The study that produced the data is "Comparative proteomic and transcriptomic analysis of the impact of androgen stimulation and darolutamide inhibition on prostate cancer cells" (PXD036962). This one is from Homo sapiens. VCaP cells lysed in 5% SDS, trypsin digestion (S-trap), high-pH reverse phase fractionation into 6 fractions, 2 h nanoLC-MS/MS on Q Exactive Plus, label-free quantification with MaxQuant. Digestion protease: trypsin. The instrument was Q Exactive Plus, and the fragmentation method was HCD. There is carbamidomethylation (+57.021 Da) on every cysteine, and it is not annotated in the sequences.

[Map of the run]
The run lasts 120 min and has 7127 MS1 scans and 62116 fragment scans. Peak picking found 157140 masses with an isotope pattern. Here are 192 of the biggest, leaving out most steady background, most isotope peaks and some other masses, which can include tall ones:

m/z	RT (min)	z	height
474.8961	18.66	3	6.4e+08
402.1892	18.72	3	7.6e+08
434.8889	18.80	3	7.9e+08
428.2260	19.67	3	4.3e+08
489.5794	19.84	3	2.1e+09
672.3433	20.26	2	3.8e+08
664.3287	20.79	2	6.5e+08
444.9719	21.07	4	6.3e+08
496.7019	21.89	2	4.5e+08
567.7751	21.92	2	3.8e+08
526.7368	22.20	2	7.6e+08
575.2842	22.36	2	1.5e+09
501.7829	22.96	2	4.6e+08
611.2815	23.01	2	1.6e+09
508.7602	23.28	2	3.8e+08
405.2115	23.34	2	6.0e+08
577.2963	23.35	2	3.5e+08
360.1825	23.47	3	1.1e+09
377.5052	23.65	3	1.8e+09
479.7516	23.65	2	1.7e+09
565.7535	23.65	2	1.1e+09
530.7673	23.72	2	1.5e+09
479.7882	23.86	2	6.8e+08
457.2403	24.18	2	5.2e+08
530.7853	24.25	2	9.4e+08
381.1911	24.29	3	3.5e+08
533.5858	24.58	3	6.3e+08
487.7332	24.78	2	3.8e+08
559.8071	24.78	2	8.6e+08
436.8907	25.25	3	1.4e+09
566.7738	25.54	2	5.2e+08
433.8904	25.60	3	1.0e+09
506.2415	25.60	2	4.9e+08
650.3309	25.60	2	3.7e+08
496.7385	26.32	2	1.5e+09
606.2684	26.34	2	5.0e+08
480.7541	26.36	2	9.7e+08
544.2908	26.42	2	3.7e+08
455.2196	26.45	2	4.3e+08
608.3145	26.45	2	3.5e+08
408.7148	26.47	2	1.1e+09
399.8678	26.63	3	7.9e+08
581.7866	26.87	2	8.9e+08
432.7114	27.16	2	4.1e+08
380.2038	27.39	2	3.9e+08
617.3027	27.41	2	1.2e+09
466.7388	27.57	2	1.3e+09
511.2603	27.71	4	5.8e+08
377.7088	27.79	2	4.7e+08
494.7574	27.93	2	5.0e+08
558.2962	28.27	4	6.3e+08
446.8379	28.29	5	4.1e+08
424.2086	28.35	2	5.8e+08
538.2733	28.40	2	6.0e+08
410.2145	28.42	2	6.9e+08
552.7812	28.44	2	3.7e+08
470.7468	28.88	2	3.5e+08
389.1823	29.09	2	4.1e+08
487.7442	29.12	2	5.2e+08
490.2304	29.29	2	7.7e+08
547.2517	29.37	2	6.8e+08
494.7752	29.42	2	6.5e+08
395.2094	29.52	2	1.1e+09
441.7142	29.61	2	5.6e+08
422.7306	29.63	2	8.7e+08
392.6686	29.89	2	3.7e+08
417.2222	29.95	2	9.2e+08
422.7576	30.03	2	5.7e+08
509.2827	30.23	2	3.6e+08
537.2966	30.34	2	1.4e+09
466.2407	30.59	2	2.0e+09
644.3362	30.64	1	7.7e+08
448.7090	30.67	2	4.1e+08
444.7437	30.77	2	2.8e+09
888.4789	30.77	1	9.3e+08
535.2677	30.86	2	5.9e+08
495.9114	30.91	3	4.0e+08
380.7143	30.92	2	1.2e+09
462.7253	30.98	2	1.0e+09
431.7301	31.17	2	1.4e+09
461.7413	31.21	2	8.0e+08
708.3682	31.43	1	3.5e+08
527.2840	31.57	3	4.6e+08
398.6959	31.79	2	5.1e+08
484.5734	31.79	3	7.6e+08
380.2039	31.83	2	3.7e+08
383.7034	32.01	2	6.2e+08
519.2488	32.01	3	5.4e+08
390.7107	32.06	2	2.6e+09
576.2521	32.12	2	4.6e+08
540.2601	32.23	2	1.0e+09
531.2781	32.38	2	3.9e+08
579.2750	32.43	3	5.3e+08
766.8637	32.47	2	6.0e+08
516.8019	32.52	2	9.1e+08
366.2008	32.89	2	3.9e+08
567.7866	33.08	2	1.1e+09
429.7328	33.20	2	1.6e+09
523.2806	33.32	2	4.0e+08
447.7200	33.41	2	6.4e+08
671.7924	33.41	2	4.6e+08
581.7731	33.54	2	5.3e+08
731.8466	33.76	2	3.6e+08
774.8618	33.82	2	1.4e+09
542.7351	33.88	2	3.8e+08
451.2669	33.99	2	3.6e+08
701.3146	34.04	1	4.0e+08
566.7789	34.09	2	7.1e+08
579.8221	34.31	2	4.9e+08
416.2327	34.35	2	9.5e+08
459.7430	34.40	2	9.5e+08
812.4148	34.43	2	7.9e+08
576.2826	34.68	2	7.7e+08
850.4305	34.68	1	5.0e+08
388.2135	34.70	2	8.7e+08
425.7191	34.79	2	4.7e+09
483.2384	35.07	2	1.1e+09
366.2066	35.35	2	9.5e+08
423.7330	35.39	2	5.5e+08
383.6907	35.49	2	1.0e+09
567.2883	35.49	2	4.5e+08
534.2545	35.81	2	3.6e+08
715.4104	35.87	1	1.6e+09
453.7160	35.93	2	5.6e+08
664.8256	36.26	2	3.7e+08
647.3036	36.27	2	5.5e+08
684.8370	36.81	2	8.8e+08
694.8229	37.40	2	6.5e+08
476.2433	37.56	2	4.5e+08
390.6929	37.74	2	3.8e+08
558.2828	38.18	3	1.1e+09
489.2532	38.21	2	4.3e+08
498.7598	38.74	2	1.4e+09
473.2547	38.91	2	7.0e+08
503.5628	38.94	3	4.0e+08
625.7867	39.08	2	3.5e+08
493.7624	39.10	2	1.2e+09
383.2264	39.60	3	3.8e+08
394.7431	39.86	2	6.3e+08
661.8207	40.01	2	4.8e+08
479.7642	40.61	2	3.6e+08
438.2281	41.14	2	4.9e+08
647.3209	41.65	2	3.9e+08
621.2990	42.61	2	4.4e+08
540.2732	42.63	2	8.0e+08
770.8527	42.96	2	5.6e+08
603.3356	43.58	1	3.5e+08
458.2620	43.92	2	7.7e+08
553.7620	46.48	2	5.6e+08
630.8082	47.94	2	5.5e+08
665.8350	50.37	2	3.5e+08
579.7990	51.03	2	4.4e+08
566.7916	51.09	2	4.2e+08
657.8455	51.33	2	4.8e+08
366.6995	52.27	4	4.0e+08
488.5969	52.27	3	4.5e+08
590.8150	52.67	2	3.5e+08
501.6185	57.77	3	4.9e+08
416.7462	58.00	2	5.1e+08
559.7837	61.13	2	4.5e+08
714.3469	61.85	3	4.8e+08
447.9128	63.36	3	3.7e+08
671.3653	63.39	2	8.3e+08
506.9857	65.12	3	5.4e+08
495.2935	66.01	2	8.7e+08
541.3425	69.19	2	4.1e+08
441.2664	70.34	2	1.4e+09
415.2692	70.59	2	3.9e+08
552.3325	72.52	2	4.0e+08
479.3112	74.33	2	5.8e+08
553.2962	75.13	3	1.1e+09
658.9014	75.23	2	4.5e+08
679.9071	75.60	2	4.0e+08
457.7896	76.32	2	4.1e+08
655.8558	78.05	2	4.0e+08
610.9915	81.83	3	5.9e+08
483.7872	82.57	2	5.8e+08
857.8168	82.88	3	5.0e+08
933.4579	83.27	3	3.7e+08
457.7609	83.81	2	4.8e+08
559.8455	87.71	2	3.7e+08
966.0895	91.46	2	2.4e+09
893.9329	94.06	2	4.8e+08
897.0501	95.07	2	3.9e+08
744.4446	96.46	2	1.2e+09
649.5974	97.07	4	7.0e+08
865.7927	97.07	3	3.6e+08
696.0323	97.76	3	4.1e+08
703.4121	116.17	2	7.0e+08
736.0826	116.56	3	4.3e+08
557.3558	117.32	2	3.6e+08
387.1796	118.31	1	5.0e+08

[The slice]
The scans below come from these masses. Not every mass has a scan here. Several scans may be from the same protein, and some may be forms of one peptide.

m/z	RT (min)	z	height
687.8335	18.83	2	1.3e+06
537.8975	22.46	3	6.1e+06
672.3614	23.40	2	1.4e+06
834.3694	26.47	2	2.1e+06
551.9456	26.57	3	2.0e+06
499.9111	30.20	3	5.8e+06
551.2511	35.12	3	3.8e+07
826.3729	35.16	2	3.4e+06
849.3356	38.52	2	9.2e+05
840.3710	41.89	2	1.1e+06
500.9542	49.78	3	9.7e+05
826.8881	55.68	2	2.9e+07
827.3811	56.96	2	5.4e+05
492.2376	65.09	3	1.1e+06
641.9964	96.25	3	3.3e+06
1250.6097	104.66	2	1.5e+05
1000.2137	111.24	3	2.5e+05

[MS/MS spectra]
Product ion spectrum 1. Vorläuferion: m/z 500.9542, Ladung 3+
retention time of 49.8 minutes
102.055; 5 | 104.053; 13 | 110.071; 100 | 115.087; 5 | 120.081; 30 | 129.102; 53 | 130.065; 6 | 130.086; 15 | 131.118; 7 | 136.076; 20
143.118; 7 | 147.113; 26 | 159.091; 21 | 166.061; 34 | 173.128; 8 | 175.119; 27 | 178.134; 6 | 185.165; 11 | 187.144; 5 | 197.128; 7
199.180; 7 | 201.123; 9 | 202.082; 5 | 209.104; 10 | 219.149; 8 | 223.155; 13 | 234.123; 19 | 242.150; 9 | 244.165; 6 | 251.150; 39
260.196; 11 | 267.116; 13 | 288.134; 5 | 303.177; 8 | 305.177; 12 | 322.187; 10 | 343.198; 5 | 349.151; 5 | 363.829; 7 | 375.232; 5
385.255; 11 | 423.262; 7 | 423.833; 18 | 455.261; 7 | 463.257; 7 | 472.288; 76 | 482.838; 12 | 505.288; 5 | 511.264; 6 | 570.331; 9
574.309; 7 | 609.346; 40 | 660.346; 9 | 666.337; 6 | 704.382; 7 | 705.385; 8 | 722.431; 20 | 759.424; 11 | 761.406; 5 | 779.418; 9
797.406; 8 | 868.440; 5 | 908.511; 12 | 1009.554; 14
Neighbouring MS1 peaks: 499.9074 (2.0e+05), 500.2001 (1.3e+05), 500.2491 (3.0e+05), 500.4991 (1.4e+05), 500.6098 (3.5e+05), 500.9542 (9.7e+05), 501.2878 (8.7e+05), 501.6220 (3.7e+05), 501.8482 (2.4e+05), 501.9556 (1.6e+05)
Rank 1: IHAAVTWIHPVTR (confidence 0.99)
From: Mitogen-activated protein kinase kinase kinase kinase 2 (MAP4K2, Q12851)
Peaks accounted for: immonium H 110.071 | immonium W 159.091 | int. VT-CO 173.128 | y1 175.119 | int. PV 197.128 | int. VT 201.123 | int. HA 209.104 | a2 223.155 | int. AAV 242.150 | b2 251.150 | int. TW 288.134 | y5++ 305.177 | b3 322.187 | int. AAVT 343.198 | y3 375.232 | y4-NH3 455.261 | y12+++ 463.257 | y4 472.288 | y5 609.346 | y6 722.431 | b7-H2O 761.406 | b7 779.418 | y7 908.511 | y8 1009.554

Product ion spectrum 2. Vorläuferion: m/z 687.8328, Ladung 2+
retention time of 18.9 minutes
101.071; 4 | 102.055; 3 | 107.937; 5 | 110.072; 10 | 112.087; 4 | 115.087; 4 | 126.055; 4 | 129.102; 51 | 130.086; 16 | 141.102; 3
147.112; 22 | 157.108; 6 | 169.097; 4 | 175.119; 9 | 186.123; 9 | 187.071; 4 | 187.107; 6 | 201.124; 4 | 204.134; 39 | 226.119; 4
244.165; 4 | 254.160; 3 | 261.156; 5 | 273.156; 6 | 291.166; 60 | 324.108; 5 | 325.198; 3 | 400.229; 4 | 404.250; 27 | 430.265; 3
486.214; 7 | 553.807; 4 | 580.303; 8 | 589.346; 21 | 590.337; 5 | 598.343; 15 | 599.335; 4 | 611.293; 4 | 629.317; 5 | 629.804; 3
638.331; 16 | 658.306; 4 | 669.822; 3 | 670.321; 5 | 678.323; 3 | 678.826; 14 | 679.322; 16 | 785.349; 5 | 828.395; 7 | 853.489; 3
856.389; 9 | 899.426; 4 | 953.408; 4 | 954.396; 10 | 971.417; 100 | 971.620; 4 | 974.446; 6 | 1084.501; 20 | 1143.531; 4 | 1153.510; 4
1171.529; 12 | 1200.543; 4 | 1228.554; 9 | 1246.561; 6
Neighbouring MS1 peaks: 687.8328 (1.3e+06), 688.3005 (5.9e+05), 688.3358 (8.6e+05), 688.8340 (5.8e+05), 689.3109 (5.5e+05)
Rank 1: RPNENSSADISGK (confidence 0.99)
From: Protein FAM83F (FAM83F, Q8NEG4)
Peaks accounted for: immonium E 102.055 | immonium R-NH3 112.087 | y1-H2O 129.102 | y1-NH3 130.086 | y1 147.112 | y2-H2O 186.123 | int. AD 187.071 | y2-NH3 187.107 | int. IS 201.124 | y2 204.134 | b2 254.160 | y3-H2O 273.156 | y3 291.166 | y4 404.250 | b9++ 486.214 | b5 611.293 | p-H2O++ 678.826 | p-NH3++ 679.322 | b7 785.349 | a8 828.395 | b8 856.389 | b9-H2O 953.408 | b9-NH3 954.396 | b9 971.417 | b10 1084.501 | a11 1143.531 | b11 1171.529 | y12-H2O 1200.543 | b12 1228.554

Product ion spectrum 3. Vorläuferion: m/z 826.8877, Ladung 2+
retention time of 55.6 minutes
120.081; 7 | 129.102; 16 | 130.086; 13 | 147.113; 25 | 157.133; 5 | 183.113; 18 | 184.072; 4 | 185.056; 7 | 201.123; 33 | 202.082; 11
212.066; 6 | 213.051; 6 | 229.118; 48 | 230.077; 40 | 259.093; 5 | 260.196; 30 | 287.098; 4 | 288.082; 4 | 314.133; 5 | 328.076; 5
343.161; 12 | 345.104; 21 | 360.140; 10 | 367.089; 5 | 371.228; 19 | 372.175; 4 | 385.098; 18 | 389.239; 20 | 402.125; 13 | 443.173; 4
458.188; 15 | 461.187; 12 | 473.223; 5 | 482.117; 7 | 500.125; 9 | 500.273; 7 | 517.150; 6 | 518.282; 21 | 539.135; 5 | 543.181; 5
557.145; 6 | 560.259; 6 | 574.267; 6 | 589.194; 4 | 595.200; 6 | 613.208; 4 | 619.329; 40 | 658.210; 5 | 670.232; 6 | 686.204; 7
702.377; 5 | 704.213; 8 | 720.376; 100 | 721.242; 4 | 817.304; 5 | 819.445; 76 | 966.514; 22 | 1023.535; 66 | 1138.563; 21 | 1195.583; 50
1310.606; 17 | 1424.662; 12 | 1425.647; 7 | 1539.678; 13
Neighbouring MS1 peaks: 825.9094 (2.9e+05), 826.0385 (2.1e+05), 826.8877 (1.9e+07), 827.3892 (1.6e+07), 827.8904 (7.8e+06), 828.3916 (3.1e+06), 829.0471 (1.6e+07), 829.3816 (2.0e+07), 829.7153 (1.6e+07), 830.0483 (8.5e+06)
Rank 1: IDNDGDGFVTTEELK (confidence 0.99)
From: Reticulocalbin-1 (RCN1, Q15293)
Peaks accounted for: immonium F 120.081 | y1-H2O 129.102 | y1-NH3 130.086 | y1 147.113 | a2 201.123 | int. DN-CO 202.082 | b2 229.118 | int. DN 230.077 | int. EE 259.093 | y2 260.196 | int. NDG 287.098 | int. DGD 288.082 | b3 343.161 | int. DND 345.104 | int. TEE 360.140 | y3-H2O 371.228 | int. EEL 372.175 | y3 389.239 | int. DNDG 402.125 | b4 458.188 | int. TTEE 461.187 | int. TEEL 473.223 | y4-H2O 500.273 | y4 518.282 | b6-NH3 613.208 | y5 619.329 | b7-NH3 670.232 | y6 720.376 | b8-NH3 817.304 | y7 819.445 | y8 966.514 | y9 1023.535 | y10 1138.563 | y11 1195.583 | y12 1310.606 | y13 1424.662 | y14 1539.678

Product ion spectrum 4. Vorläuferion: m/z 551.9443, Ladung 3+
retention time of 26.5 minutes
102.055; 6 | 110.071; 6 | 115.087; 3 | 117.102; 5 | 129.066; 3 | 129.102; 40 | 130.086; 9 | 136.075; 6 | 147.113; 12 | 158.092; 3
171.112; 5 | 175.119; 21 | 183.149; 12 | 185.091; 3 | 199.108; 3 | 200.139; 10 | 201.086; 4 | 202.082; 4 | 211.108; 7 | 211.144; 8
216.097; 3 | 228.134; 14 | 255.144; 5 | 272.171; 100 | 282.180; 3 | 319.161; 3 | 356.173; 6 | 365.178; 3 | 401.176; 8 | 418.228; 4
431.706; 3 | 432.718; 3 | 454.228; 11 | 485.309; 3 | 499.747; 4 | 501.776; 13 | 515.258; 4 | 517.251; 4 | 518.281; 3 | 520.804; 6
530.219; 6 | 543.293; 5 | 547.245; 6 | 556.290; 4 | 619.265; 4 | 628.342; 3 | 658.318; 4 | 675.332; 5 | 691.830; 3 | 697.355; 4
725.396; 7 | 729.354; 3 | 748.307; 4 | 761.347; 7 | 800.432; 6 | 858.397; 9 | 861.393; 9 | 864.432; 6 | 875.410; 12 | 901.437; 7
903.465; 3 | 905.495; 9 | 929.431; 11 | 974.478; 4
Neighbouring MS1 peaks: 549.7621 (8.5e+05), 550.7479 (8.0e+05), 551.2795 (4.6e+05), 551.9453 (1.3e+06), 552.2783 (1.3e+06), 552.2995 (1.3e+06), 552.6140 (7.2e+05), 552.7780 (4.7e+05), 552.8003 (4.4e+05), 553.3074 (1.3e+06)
Rank 1: REDEKAEAPLAGDPR (confidence 0.99)
From: Sphingosine-1-phosphate phosphatase 1 (SGPP1, Q9BX95)
Peaks accounted for: immonium E 102.055 | int. AG 129.066 | y1-NH3 158.092 | y1 175.119 | int. PL-CO 183.149 | int. KA 200.139 | int. AE 201.086 | int. PL 211.144 | y2-NH3 255.144 | y2 272.171 | int. APL 282.180 | b6-H2O++ 356.173 | b6++ 365.178 | b3 401.176 | y9-H2O++ 454.228 | y5 515.258 | b4 530.219 | y6 628.342 | b5 658.318 | b13++ 691.830 | y7 725.396 | b6 729.354 | b7 858.397 | a8 901.437 | b8 929.431

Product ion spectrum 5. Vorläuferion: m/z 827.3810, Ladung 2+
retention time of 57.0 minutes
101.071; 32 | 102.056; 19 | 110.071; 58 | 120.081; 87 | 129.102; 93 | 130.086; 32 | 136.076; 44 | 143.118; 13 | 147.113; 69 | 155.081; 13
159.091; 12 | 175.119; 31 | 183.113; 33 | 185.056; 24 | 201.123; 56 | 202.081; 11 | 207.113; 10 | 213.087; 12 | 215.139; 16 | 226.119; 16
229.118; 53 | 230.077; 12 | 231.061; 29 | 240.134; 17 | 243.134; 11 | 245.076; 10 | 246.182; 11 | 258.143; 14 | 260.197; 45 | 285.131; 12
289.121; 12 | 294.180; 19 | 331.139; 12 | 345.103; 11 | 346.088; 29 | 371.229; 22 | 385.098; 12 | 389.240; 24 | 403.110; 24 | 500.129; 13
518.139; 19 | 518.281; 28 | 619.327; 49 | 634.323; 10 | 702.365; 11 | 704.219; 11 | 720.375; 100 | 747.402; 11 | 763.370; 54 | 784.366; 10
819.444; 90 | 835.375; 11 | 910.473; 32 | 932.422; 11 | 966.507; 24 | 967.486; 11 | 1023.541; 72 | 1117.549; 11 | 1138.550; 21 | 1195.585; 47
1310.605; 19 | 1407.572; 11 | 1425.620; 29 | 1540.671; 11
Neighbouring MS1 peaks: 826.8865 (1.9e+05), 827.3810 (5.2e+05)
Relative to scan 3, the neutral mass is about 0.99 Da heavier. Recurring here: that scan's y5, y6, y7, y8, y9, y10, y11 and y12. Shifted by that mass: scan 3's y13 to 1425.620, y14 to 1540.671.
Rank 1: IDN[+0.9840]DGDGFVTTEELK (confidence 0.95)
From: Reticulocalbin-1 (RCN1, Q15293)
Peaks accounted for: immonium E 102.056 | immonium F 120.081 | y1-H2O 129.102 | y1-NH3 130.086 | y1 147.113 | a2 201.123 | int. EL-CO 215.139 | b2 229.118 | int. GDG 230.077 | int. DN[+0.9840] 231.061 | int. EL 243.134 | y2 260.197 | int. DGDG 345.103 | int. DN[+0.9840]D 346.088 | y3-H2O 371.229 | y3 389.240 | int. DN[+0.9840]DG 403.110 | y4 518.281 | y5 619.327 | y6-H2O 702.365 | y6 720.375 | y7 819.444 | y8 966.507 | y9 1023.541 | y10 1138.550 | y11 1195.585 | y12 1310.605 | y13 1425.620 | y14 1540.671

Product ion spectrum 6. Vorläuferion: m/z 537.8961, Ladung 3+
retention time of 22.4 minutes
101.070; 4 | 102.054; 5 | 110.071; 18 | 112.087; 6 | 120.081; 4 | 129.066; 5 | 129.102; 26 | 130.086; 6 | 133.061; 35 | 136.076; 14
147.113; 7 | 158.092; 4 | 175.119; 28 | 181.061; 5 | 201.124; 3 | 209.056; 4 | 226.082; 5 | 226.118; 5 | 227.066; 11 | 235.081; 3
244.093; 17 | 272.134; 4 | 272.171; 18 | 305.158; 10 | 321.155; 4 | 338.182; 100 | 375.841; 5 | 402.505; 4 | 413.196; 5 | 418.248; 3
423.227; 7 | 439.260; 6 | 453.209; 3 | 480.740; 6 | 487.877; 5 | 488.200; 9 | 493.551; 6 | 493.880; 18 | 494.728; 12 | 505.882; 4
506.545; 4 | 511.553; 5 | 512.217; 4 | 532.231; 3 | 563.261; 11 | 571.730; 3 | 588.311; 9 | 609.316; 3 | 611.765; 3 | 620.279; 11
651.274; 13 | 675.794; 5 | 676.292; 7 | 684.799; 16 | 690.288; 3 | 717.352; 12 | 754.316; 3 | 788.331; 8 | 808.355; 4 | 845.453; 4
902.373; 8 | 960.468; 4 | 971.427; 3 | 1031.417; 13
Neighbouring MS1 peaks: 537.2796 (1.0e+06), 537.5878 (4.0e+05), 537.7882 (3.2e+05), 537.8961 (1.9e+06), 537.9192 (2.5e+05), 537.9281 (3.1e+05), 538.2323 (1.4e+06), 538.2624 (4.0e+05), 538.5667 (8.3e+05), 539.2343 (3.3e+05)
Rank 1: DQENHYTDRDYR (confidence 0.99)
From: Nuclear speckle splicing regulatory protein 1 (NSRP1, Q9H0G5)
Peaks accounted for: immonium Q 101.070 | immonium E 102.054 | immonium H 110.071 | immonium R-NH3 112.087 | immonium Y 136.076 | y1-NH3 158.092 | y1 175.119 | b2-H2O 226.082 | b2-NH3 227.066 | b2 244.093 | int. DR 272.134 | y4++ 305.158 | y2-NH3 321.155 | y2 338.182 | y6++ 413.196 | y3 453.209 | y7++ 494.728 | y8++ 563.261 | b9-NH3++ 571.730 | y4 609.316 | y9-NH3++ 611.765 | y9++ 620.279 | y10-H2O++ 675.794 | y10-NH3++ 676.292 | y10++ 684.799 | y6-NH3 808.355 | y7-NH3 971.427

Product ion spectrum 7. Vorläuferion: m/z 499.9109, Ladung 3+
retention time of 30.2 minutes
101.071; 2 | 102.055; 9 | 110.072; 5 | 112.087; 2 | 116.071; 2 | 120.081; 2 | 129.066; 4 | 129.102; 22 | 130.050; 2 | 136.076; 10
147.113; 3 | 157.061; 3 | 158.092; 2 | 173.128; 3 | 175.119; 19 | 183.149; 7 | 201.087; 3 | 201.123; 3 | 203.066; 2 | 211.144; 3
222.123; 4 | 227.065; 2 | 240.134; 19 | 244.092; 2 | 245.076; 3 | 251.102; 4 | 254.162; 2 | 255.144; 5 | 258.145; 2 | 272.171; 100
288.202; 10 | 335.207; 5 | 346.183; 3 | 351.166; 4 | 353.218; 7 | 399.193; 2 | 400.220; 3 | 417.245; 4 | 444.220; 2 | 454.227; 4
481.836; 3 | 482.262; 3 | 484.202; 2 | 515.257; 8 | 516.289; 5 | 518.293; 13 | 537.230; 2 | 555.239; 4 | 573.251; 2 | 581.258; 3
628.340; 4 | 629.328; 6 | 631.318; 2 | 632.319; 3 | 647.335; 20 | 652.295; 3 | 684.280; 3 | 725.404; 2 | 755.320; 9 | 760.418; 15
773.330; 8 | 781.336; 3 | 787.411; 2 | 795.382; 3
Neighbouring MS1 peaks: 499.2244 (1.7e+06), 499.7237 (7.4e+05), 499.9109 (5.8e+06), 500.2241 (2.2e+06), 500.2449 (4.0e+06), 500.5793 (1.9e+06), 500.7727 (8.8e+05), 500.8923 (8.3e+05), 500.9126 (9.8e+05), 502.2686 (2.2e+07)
Compared with scan 4, the neutral mass is about 156.10 Da lighter. Shared peaks include scan 4's y1, y2, y5 and y6. Moved by the same mass: scan 4's b3 to 245.076 (b2 here), b6 to 573.251 (b5 here), b8 to 773.330 (b7 here).
Rank 1: EDEKAEAPLAGDPR (confidence 0.99)
From: Sphingosine-1-phosphate phosphatase 1 (SGPP1, Q9BX95)
Peaks accounted for: int. AG-CO 101.071 | a1 102.055 | immonium R-NH3 112.087 | int. AG 129.066 | y1-NH3 158.092 | y1 175.119 | int. PL-CO 183.149 | int. AE 201.087 | int. PL 211.144 | b2-H2O 227.065 | int. EK-H2O 240.134 | int. AGD 244.092 | b2 245.076 | y2-H2O 254.162 | y2-NH3 255.144 | int. EK 258.145 | y2 272.171 | int. APLA 353.218 | int. KAEA 400.220 | y4 444.220 | int. PLAGD 454.227 | b4-H2O 484.202 | y5 515.257 | b5-H2O 555.239 | b5 573.251 | y6 628.340 | b6-H2O 684.280 | b7-H2O 755.320 | b7 773.330

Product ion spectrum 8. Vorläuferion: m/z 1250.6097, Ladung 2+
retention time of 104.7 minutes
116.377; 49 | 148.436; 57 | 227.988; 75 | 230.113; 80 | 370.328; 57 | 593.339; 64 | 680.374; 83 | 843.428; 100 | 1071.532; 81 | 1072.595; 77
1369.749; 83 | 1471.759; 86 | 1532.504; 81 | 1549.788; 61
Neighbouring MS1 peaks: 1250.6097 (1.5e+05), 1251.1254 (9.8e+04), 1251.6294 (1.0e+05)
Rank 1: unknown

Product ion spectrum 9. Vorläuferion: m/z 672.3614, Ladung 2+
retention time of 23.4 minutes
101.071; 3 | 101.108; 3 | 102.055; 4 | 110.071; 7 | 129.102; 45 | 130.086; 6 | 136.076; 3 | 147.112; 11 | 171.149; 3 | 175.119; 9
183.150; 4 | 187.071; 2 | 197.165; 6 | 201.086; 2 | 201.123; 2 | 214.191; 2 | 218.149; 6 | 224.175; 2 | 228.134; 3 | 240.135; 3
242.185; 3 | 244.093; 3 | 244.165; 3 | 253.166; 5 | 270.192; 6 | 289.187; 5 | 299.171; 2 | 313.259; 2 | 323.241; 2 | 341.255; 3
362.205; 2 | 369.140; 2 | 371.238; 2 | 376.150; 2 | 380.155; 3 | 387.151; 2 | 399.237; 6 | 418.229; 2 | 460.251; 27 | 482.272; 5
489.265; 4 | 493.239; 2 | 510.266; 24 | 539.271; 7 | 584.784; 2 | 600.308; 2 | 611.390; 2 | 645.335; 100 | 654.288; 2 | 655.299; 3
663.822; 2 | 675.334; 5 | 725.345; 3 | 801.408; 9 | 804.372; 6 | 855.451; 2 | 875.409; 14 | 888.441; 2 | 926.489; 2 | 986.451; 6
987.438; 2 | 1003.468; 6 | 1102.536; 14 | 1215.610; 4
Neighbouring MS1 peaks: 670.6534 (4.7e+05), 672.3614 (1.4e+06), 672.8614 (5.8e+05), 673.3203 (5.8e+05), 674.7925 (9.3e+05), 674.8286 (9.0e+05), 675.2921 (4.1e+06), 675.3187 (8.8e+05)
Rank 1: KIVQAEGEAEAAK (confidence 0.99)
From: Prohibitin-2 (PHB2, Q99623)
Peaks accounted for: immonium Q 101.071 | a1 101.108 | immonium E 102.055 | y1-H2O 129.102 | y1-NH3 130.086 | y1 147.112 | y2-NH3 201.123 | a2 214.191 | y2 218.149 | b2-H2O 224.175 | b2 242.185 | y3 289.187 | int. VQA 299.171 | a3 313.259 | b3-H2O 323.241 | b3 341.255 | int. AEGE 387.151 | y4 418.229 | y5 489.265 | y7 675.334 | y8 804.372 | b8 855.451 | y9 875.409 | b9 926.489 | y10-NH3 986.451 | y10 1003.468 | y11 1102.536 | y12 1215.610

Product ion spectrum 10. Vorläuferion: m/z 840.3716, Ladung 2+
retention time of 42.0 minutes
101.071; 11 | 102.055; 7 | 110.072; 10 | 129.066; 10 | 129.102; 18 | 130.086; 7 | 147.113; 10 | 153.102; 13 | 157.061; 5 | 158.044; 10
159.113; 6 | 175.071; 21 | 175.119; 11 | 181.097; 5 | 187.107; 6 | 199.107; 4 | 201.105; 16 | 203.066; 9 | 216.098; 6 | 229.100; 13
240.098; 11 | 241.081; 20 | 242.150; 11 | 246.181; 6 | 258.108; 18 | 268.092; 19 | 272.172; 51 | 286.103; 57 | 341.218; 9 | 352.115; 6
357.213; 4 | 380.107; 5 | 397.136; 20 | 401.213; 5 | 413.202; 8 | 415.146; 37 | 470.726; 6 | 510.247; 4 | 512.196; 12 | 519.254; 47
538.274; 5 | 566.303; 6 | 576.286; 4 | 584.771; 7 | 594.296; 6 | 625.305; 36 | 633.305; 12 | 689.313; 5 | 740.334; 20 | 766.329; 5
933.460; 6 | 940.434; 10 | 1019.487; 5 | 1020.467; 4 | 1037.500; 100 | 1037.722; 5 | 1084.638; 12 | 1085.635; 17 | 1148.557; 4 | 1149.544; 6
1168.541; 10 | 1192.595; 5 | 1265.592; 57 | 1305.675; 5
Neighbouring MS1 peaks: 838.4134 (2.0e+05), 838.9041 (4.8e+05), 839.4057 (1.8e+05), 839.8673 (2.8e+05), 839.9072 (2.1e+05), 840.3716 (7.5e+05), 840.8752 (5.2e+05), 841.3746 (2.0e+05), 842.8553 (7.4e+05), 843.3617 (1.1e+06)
Rank 1: [+27.9949]-EQEPMPTVDSHEPR (confidence 0.85)
From: Jupiter microtubule associated homolog 2 (JPT2, Q9H910)
Peaks accounted for: immonium Q 101.071 | immonium E 102.055 | immonium H 110.072 | b1 158.044 | int. DS-CO 175.071 | y1 175.119 | int. PT-H2O 181.097 | int. PT 199.107 | int. PM-CO 201.105 | int. DS 203.066 | int. PM 229.100 | a2 258.108 | b2-H2O 268.092 | y2 272.172 | b2 286.103 | b3-H2O 397.136 | y3 401.213 | int. PTVD 413.202 | b3 415.146 | y8++ 470.726 | y9-H2O++ 510.247 | b4 512.196 | y9++ 519.254 | y4 538.274 | y10++ 584.771 | y5 625.305 | y11++ 633.305 | y12-NH3++ 689.313 | y6 740.334 | y9-H2O 1019.487 | y9-NH3 1020.467 | y9 1037.500 | y10 1168.541 | y11 1265.592

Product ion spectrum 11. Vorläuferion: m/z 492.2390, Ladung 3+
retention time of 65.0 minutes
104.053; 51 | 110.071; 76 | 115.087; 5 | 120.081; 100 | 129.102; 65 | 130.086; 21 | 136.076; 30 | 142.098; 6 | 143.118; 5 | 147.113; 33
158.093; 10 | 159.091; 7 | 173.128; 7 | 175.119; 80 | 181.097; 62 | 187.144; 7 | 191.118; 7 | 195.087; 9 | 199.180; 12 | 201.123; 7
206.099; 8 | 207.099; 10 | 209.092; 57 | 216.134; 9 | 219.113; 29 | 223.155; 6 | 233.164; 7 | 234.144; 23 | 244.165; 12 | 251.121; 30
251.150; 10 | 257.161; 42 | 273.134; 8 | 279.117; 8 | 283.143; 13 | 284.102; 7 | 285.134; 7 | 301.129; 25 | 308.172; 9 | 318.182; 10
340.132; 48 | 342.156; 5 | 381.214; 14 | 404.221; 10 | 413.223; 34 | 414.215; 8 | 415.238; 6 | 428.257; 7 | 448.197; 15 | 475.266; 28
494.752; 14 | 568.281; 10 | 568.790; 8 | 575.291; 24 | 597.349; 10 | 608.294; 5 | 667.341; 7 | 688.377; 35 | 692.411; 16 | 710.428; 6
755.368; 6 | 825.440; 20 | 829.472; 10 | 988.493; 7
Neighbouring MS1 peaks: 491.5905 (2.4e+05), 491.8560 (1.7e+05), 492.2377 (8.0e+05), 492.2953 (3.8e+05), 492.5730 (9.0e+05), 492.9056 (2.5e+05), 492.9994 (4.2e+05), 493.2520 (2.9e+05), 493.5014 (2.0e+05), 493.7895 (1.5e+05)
Rank 1: [-17.0265]-QPMFYHLGHFSK (confidence 0.99)
From: Lysosomal acid glucosylceramidase (GBA1, P04062)
Peaks accounted for: immonium M 104.053 | immonium H 110.071 | immonium F 120.081 | y1-H2O 129.102 | y1-NH3 130.086 | immonium Y 136.076 | y1 147.113 | a2 181.097 | int. GH 195.087 | b2 209.092 | y2-H2O 216.134 | int. HL-CO 223.155 | y2 234.144 | int. MF-CO 251.121 | int. HL 251.150 | int. YH-CO 273.134 | int. MF 279.117 | int. HF 285.134 | int. YH 301.129 | int. HLG 308.172 | b3 340.132 | int. GHF 342.156 | y3 381.214 | y7-H2O++ 404.221 | y7++ 413.223 | int. YHL 414.215 | int. FYH 448.197 | y8++ 494.752 | y9++ 568.281 | y5 575.291 | y6 688.377 | y7 825.440 | y8 988.493

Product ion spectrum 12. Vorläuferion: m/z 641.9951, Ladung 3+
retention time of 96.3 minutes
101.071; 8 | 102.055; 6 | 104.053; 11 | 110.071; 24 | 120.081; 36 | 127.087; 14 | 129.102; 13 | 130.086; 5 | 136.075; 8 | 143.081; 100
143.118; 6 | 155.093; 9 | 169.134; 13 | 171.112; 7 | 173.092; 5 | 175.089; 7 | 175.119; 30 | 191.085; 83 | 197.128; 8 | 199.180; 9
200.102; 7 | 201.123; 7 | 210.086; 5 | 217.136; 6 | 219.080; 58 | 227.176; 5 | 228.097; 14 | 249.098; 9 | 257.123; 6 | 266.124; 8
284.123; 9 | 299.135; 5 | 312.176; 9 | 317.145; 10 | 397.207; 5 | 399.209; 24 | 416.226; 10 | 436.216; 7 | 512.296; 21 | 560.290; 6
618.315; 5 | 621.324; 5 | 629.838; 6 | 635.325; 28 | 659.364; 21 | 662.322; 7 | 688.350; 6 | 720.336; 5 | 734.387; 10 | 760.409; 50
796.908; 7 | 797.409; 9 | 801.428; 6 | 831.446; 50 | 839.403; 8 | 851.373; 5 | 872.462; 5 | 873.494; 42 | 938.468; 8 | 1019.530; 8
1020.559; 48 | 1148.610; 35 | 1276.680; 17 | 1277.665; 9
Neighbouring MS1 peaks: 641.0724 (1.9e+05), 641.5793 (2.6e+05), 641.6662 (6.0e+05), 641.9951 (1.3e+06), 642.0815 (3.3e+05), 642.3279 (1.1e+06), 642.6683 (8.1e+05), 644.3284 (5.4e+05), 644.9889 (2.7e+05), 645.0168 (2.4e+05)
Rank 1: SMIGSTAQQFLTFLSHR (confidence 0.99)
From: Phosphatidylinositol 3,4,5-trisphosphate 5-phosphatase 2 (INPPL1, O15357)
Peaks accounted for: immonium Q 101.071 | immonium M 104.053 | immonium H 110.071 | immonium F 120.081 | int. IG-CO 143.118 | int. IG 171.112 | int. TA 173.092 | y1 175.119 | a2 191.085 | int. AQ 200.102 | int. LS 201.123 | b2 219.080 | int. QQ 257.123 | y2 312.176 | int. GSTA 317.145 | y3 399.209 | y4 512.296 | y10-H2O++ 629.838 | y5 659.364 | y6 760.409 | y14++ 796.908 | y14++ 13C 797.409 | y7 873.494 | y8 1020.559 | y9 1148.610 | y10 1276.680

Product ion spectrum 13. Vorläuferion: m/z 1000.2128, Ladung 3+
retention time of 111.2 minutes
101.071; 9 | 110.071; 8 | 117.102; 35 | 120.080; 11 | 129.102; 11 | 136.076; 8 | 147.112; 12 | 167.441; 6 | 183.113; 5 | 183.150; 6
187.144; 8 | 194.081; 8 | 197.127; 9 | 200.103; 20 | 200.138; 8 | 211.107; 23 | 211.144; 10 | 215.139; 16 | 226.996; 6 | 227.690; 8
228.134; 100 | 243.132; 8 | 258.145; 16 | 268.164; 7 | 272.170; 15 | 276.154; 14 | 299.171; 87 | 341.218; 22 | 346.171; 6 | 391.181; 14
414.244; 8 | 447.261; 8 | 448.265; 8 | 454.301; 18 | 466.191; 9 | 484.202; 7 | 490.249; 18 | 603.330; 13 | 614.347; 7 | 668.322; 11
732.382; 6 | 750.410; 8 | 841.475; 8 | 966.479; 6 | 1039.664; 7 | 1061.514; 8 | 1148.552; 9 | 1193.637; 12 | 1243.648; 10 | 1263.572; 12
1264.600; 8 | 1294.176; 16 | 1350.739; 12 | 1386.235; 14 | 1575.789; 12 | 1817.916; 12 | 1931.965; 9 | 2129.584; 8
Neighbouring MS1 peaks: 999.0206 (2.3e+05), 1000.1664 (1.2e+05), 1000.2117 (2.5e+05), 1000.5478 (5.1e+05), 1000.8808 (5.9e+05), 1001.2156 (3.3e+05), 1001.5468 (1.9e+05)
Rank 1: VQALTTNLNLILEALKDSTEVEIVDEK (confidence 0.99)
From: La-related protein 1B (LARP1B, Q659C4)
Peaks accounted for: immonium Q 101.071 | y1-H2O 129.102 | y1 147.112 | int. LT-CO 187.144 | int. LT-H2O 197.127 | int. QA 200.103 | a2 200.138 | b2-NH3 211.107 | int. LT 215.139 | b2 228.134 | int. LE 243.132 | y2-H2O 258.145 | y2 276.154 | b3 299.171 | int. LNL 341.218 | y3 391.181 | int. LNLI 454.301 | y4 490.249 | y5 603.330 | b6 614.347 | y6 732.382 | b8 841.475 | y9 1061.514 | y10 1148.552 | y22++ 1243.648 | y11 1263.572 | y23++ 1294.176 | y24++ 1350.739 | y25++ 1386.235 | y14 1575.789 | y16 1817.916

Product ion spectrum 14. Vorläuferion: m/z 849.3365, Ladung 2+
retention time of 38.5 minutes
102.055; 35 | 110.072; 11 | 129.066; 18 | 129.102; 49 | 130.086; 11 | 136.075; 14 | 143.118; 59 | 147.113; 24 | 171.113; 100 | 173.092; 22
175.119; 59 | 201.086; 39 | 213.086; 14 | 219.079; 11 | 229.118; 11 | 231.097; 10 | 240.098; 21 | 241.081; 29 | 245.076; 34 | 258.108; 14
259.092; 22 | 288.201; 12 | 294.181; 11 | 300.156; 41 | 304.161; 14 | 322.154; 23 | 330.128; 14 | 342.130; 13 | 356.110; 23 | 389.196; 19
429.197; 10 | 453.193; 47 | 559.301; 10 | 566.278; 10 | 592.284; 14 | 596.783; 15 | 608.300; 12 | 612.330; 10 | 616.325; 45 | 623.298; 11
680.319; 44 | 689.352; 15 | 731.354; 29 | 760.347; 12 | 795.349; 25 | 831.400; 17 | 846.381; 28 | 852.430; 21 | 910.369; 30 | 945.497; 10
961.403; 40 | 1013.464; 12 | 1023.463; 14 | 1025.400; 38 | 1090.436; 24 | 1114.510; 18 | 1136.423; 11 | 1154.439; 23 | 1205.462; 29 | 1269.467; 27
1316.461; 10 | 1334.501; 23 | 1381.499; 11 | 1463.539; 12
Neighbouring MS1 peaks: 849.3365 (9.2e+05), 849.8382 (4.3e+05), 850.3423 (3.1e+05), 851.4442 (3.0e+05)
Rank 1: VAEEDEDDDGGIMM[+15.9949]R (confidence 0.95); VAEEDEDDDGGIM[+15.9949]MR (confidence 0.05)
Localization is not certain.
From: Sodium/hydrogen exchanger 1 (SLC9A1, P19634)
Peaks accounted for (best match): immonium E 102.055 | a2 143.118 | b2 171.113 | y1 175.119 | b3 300.156 | y2 322.154 | int. AEE 330.128 | y3-CH4SO 389.196 | b4 429.197 | y3 453.193 | y5-CH4SO 559.301 | y4 566.278 | y6-CH4SO 616.325 | y5 623.298 | y6 680.319 | y7-CH4SO 731.354 | y7 795.349 | y8 910.369 | y9-CH4SO 961.403 | y9 1025.400 | y10-H2O 1136.423 | y10 1154.439 | y11 1269.467

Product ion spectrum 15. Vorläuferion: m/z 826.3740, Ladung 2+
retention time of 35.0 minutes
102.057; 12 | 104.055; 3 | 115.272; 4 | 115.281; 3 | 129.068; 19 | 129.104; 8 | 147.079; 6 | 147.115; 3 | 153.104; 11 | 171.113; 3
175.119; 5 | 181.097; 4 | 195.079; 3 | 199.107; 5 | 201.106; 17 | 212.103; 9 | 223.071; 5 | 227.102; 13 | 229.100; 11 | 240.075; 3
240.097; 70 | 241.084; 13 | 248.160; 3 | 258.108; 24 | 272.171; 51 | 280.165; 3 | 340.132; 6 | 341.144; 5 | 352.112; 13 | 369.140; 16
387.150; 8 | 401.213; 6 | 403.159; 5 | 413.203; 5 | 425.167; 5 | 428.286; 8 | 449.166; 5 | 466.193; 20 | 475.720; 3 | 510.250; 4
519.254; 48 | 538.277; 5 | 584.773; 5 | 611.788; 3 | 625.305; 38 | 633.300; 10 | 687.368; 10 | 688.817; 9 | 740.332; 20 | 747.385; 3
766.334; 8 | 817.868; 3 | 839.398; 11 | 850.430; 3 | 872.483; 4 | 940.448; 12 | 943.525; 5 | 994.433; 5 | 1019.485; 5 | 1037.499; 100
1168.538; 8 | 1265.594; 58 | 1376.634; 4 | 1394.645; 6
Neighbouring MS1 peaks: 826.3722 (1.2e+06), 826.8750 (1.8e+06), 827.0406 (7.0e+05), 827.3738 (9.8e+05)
Relative to scan 10, this peptide measures about 28.00 Da lighter. Shared peaks include that scan's y5, y6, y9, y9++, y10, y10++, y11 and y11++. Moved by the same mass: scan 10's b2 to 258.108, b3 to 387.150.
Rank 1: EQEPMPTVDSHEPR (confidence 0.99)
From: Jupiter microtubule associated homolog 2 (JPT2, Q9H910)
Peaks accounted for: a1 102.057 | immonium M 104.055 | int. PT-CO 171.113 | y1 175.119 | int. PT-H2O 181.097 | int. PT 199.107 | int. PM-CO 201.106 | int. EP 227.102 | int. PM 229.100 | b2-H2O 240.097 | b2-NH3 241.084 | b2 258.108 | y2 272.171 | b3-H2O 369.140 | b3 387.150 | y3 401.213 | int. PTVD 413.203 | b4-H2O 466.193 | y9-H2O++ 510.250 | y9++ 519.254 | y4 538.277 | y10++ 584.773 | y5 625.305 | y11++ 633.300 | y12-H2O++ 688.817 | y6 740.332 | y7 839.398 | y8 940.448 | y9-H2O 1019.485 | y9 1037.499 | y10 1168.538 | y11 1265.594 | y12-H2O 1376.634 | y12 1394.645

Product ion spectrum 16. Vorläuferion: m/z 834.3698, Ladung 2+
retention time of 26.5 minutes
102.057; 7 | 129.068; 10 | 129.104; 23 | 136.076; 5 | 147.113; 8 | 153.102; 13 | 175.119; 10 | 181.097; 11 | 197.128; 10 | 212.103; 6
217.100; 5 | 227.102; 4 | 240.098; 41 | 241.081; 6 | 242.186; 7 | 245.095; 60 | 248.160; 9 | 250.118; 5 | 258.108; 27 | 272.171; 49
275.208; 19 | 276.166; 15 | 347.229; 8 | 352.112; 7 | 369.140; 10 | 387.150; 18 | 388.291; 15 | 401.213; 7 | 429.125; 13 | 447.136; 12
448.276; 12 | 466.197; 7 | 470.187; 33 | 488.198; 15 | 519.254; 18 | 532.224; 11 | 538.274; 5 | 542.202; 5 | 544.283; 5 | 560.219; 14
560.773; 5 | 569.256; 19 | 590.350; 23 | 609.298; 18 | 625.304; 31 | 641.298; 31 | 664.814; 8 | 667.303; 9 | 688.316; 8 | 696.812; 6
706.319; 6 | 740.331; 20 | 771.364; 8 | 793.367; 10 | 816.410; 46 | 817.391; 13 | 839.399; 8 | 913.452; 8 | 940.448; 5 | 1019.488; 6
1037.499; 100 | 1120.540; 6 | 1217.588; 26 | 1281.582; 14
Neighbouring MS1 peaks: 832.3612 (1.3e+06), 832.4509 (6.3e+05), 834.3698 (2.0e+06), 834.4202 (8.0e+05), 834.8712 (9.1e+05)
Compared with scan 15, the neutral mass is about 15.99 Da heavier. The peaks in common include scan 15's y3, y4, y5, y6, y7, y8, y9 and y9++. Moved by the same mass, divided by the ion's charge: that scan's y11 to 1281.582, y11++ to 641.298.
Rank 1: EQEPM[+15.9949]PTVDSHEPR (confidence 0.99)
From: Jupiter microtubule associated homolog 2 (JPT2, Q9H910)
Peaks accounted for: a1 102.057 | y1 175.119 | int. PM[+15.9949]-CO 217.100 | int. EP 227.102 | b2-H2O 240.098 | b2-NH3 241.081 | int. PM[+15.9949] 245.095 | b2 258.108 | y2 272.171 | b3-H2O 369.140 | b3 387.150 | y3 401.213 | b4-H2O 466.197 | y9++ 519.254 | y4 538.274 | y11-CH4SO++ 609.298 | y5 625.304 | y11++ 641.298 | y12-H2O++ 696.812 | y6 740.331 | y7 839.399 | y8 940.448 | y9-H2O 1019.488 | y9 1037.499 | y10-CH4SO 1120.540 | y11-CH4SO 1217.588 | y11 1281.582

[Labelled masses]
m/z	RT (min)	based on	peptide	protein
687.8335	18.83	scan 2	RPNENSSADISGK	FAM83F
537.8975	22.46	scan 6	DQENHYTDRDYR	NSRP1
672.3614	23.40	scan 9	KIVQAEGEAEAAK	PHB2
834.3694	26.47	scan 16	EQEPM[+15.9949]PTVDSHEPR	JPT2
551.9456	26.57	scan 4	REDEKAEAPLAGDPR	SGPP1
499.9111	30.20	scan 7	EDEKAEAPLAGDPR	SGPP1
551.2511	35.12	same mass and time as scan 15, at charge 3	EQEPMPTVDSHEPR	JPT2
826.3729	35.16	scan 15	EQEPMPTVDSHEPR	JPT2
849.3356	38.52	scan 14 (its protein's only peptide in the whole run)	VAEEDEDDDGGIMM[+15.9949]R (site uncertain)	SLC9A1 (rests on one peptide)
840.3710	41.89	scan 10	[+27.9949]-EQEPMPTVDSHEPR	JPT2
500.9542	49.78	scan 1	IHAAVTWIHPVTR	MAP4K2
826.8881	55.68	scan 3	IDNDGDGFVTTEELK	RCN1
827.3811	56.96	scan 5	IDN[+0.9840]DGDGFVTTEELK	RCN1
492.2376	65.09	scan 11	[-17.0265]-QPMFYHLGHFSK	GBA1
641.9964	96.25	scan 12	SMIGSTAQQFLTFLSHR	INPPL1
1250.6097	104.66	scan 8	unknown	-
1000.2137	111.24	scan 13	VQALTTNLNLILEALKDSTEVEIVDEK	LARP1B

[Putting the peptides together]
- Scans 4 and 7: 2 peptides of Sphingosine-1-phosphate phosphatase 1 (SGPP1, Q9BX95). These scans cover residues 40-54 of its 441 residues.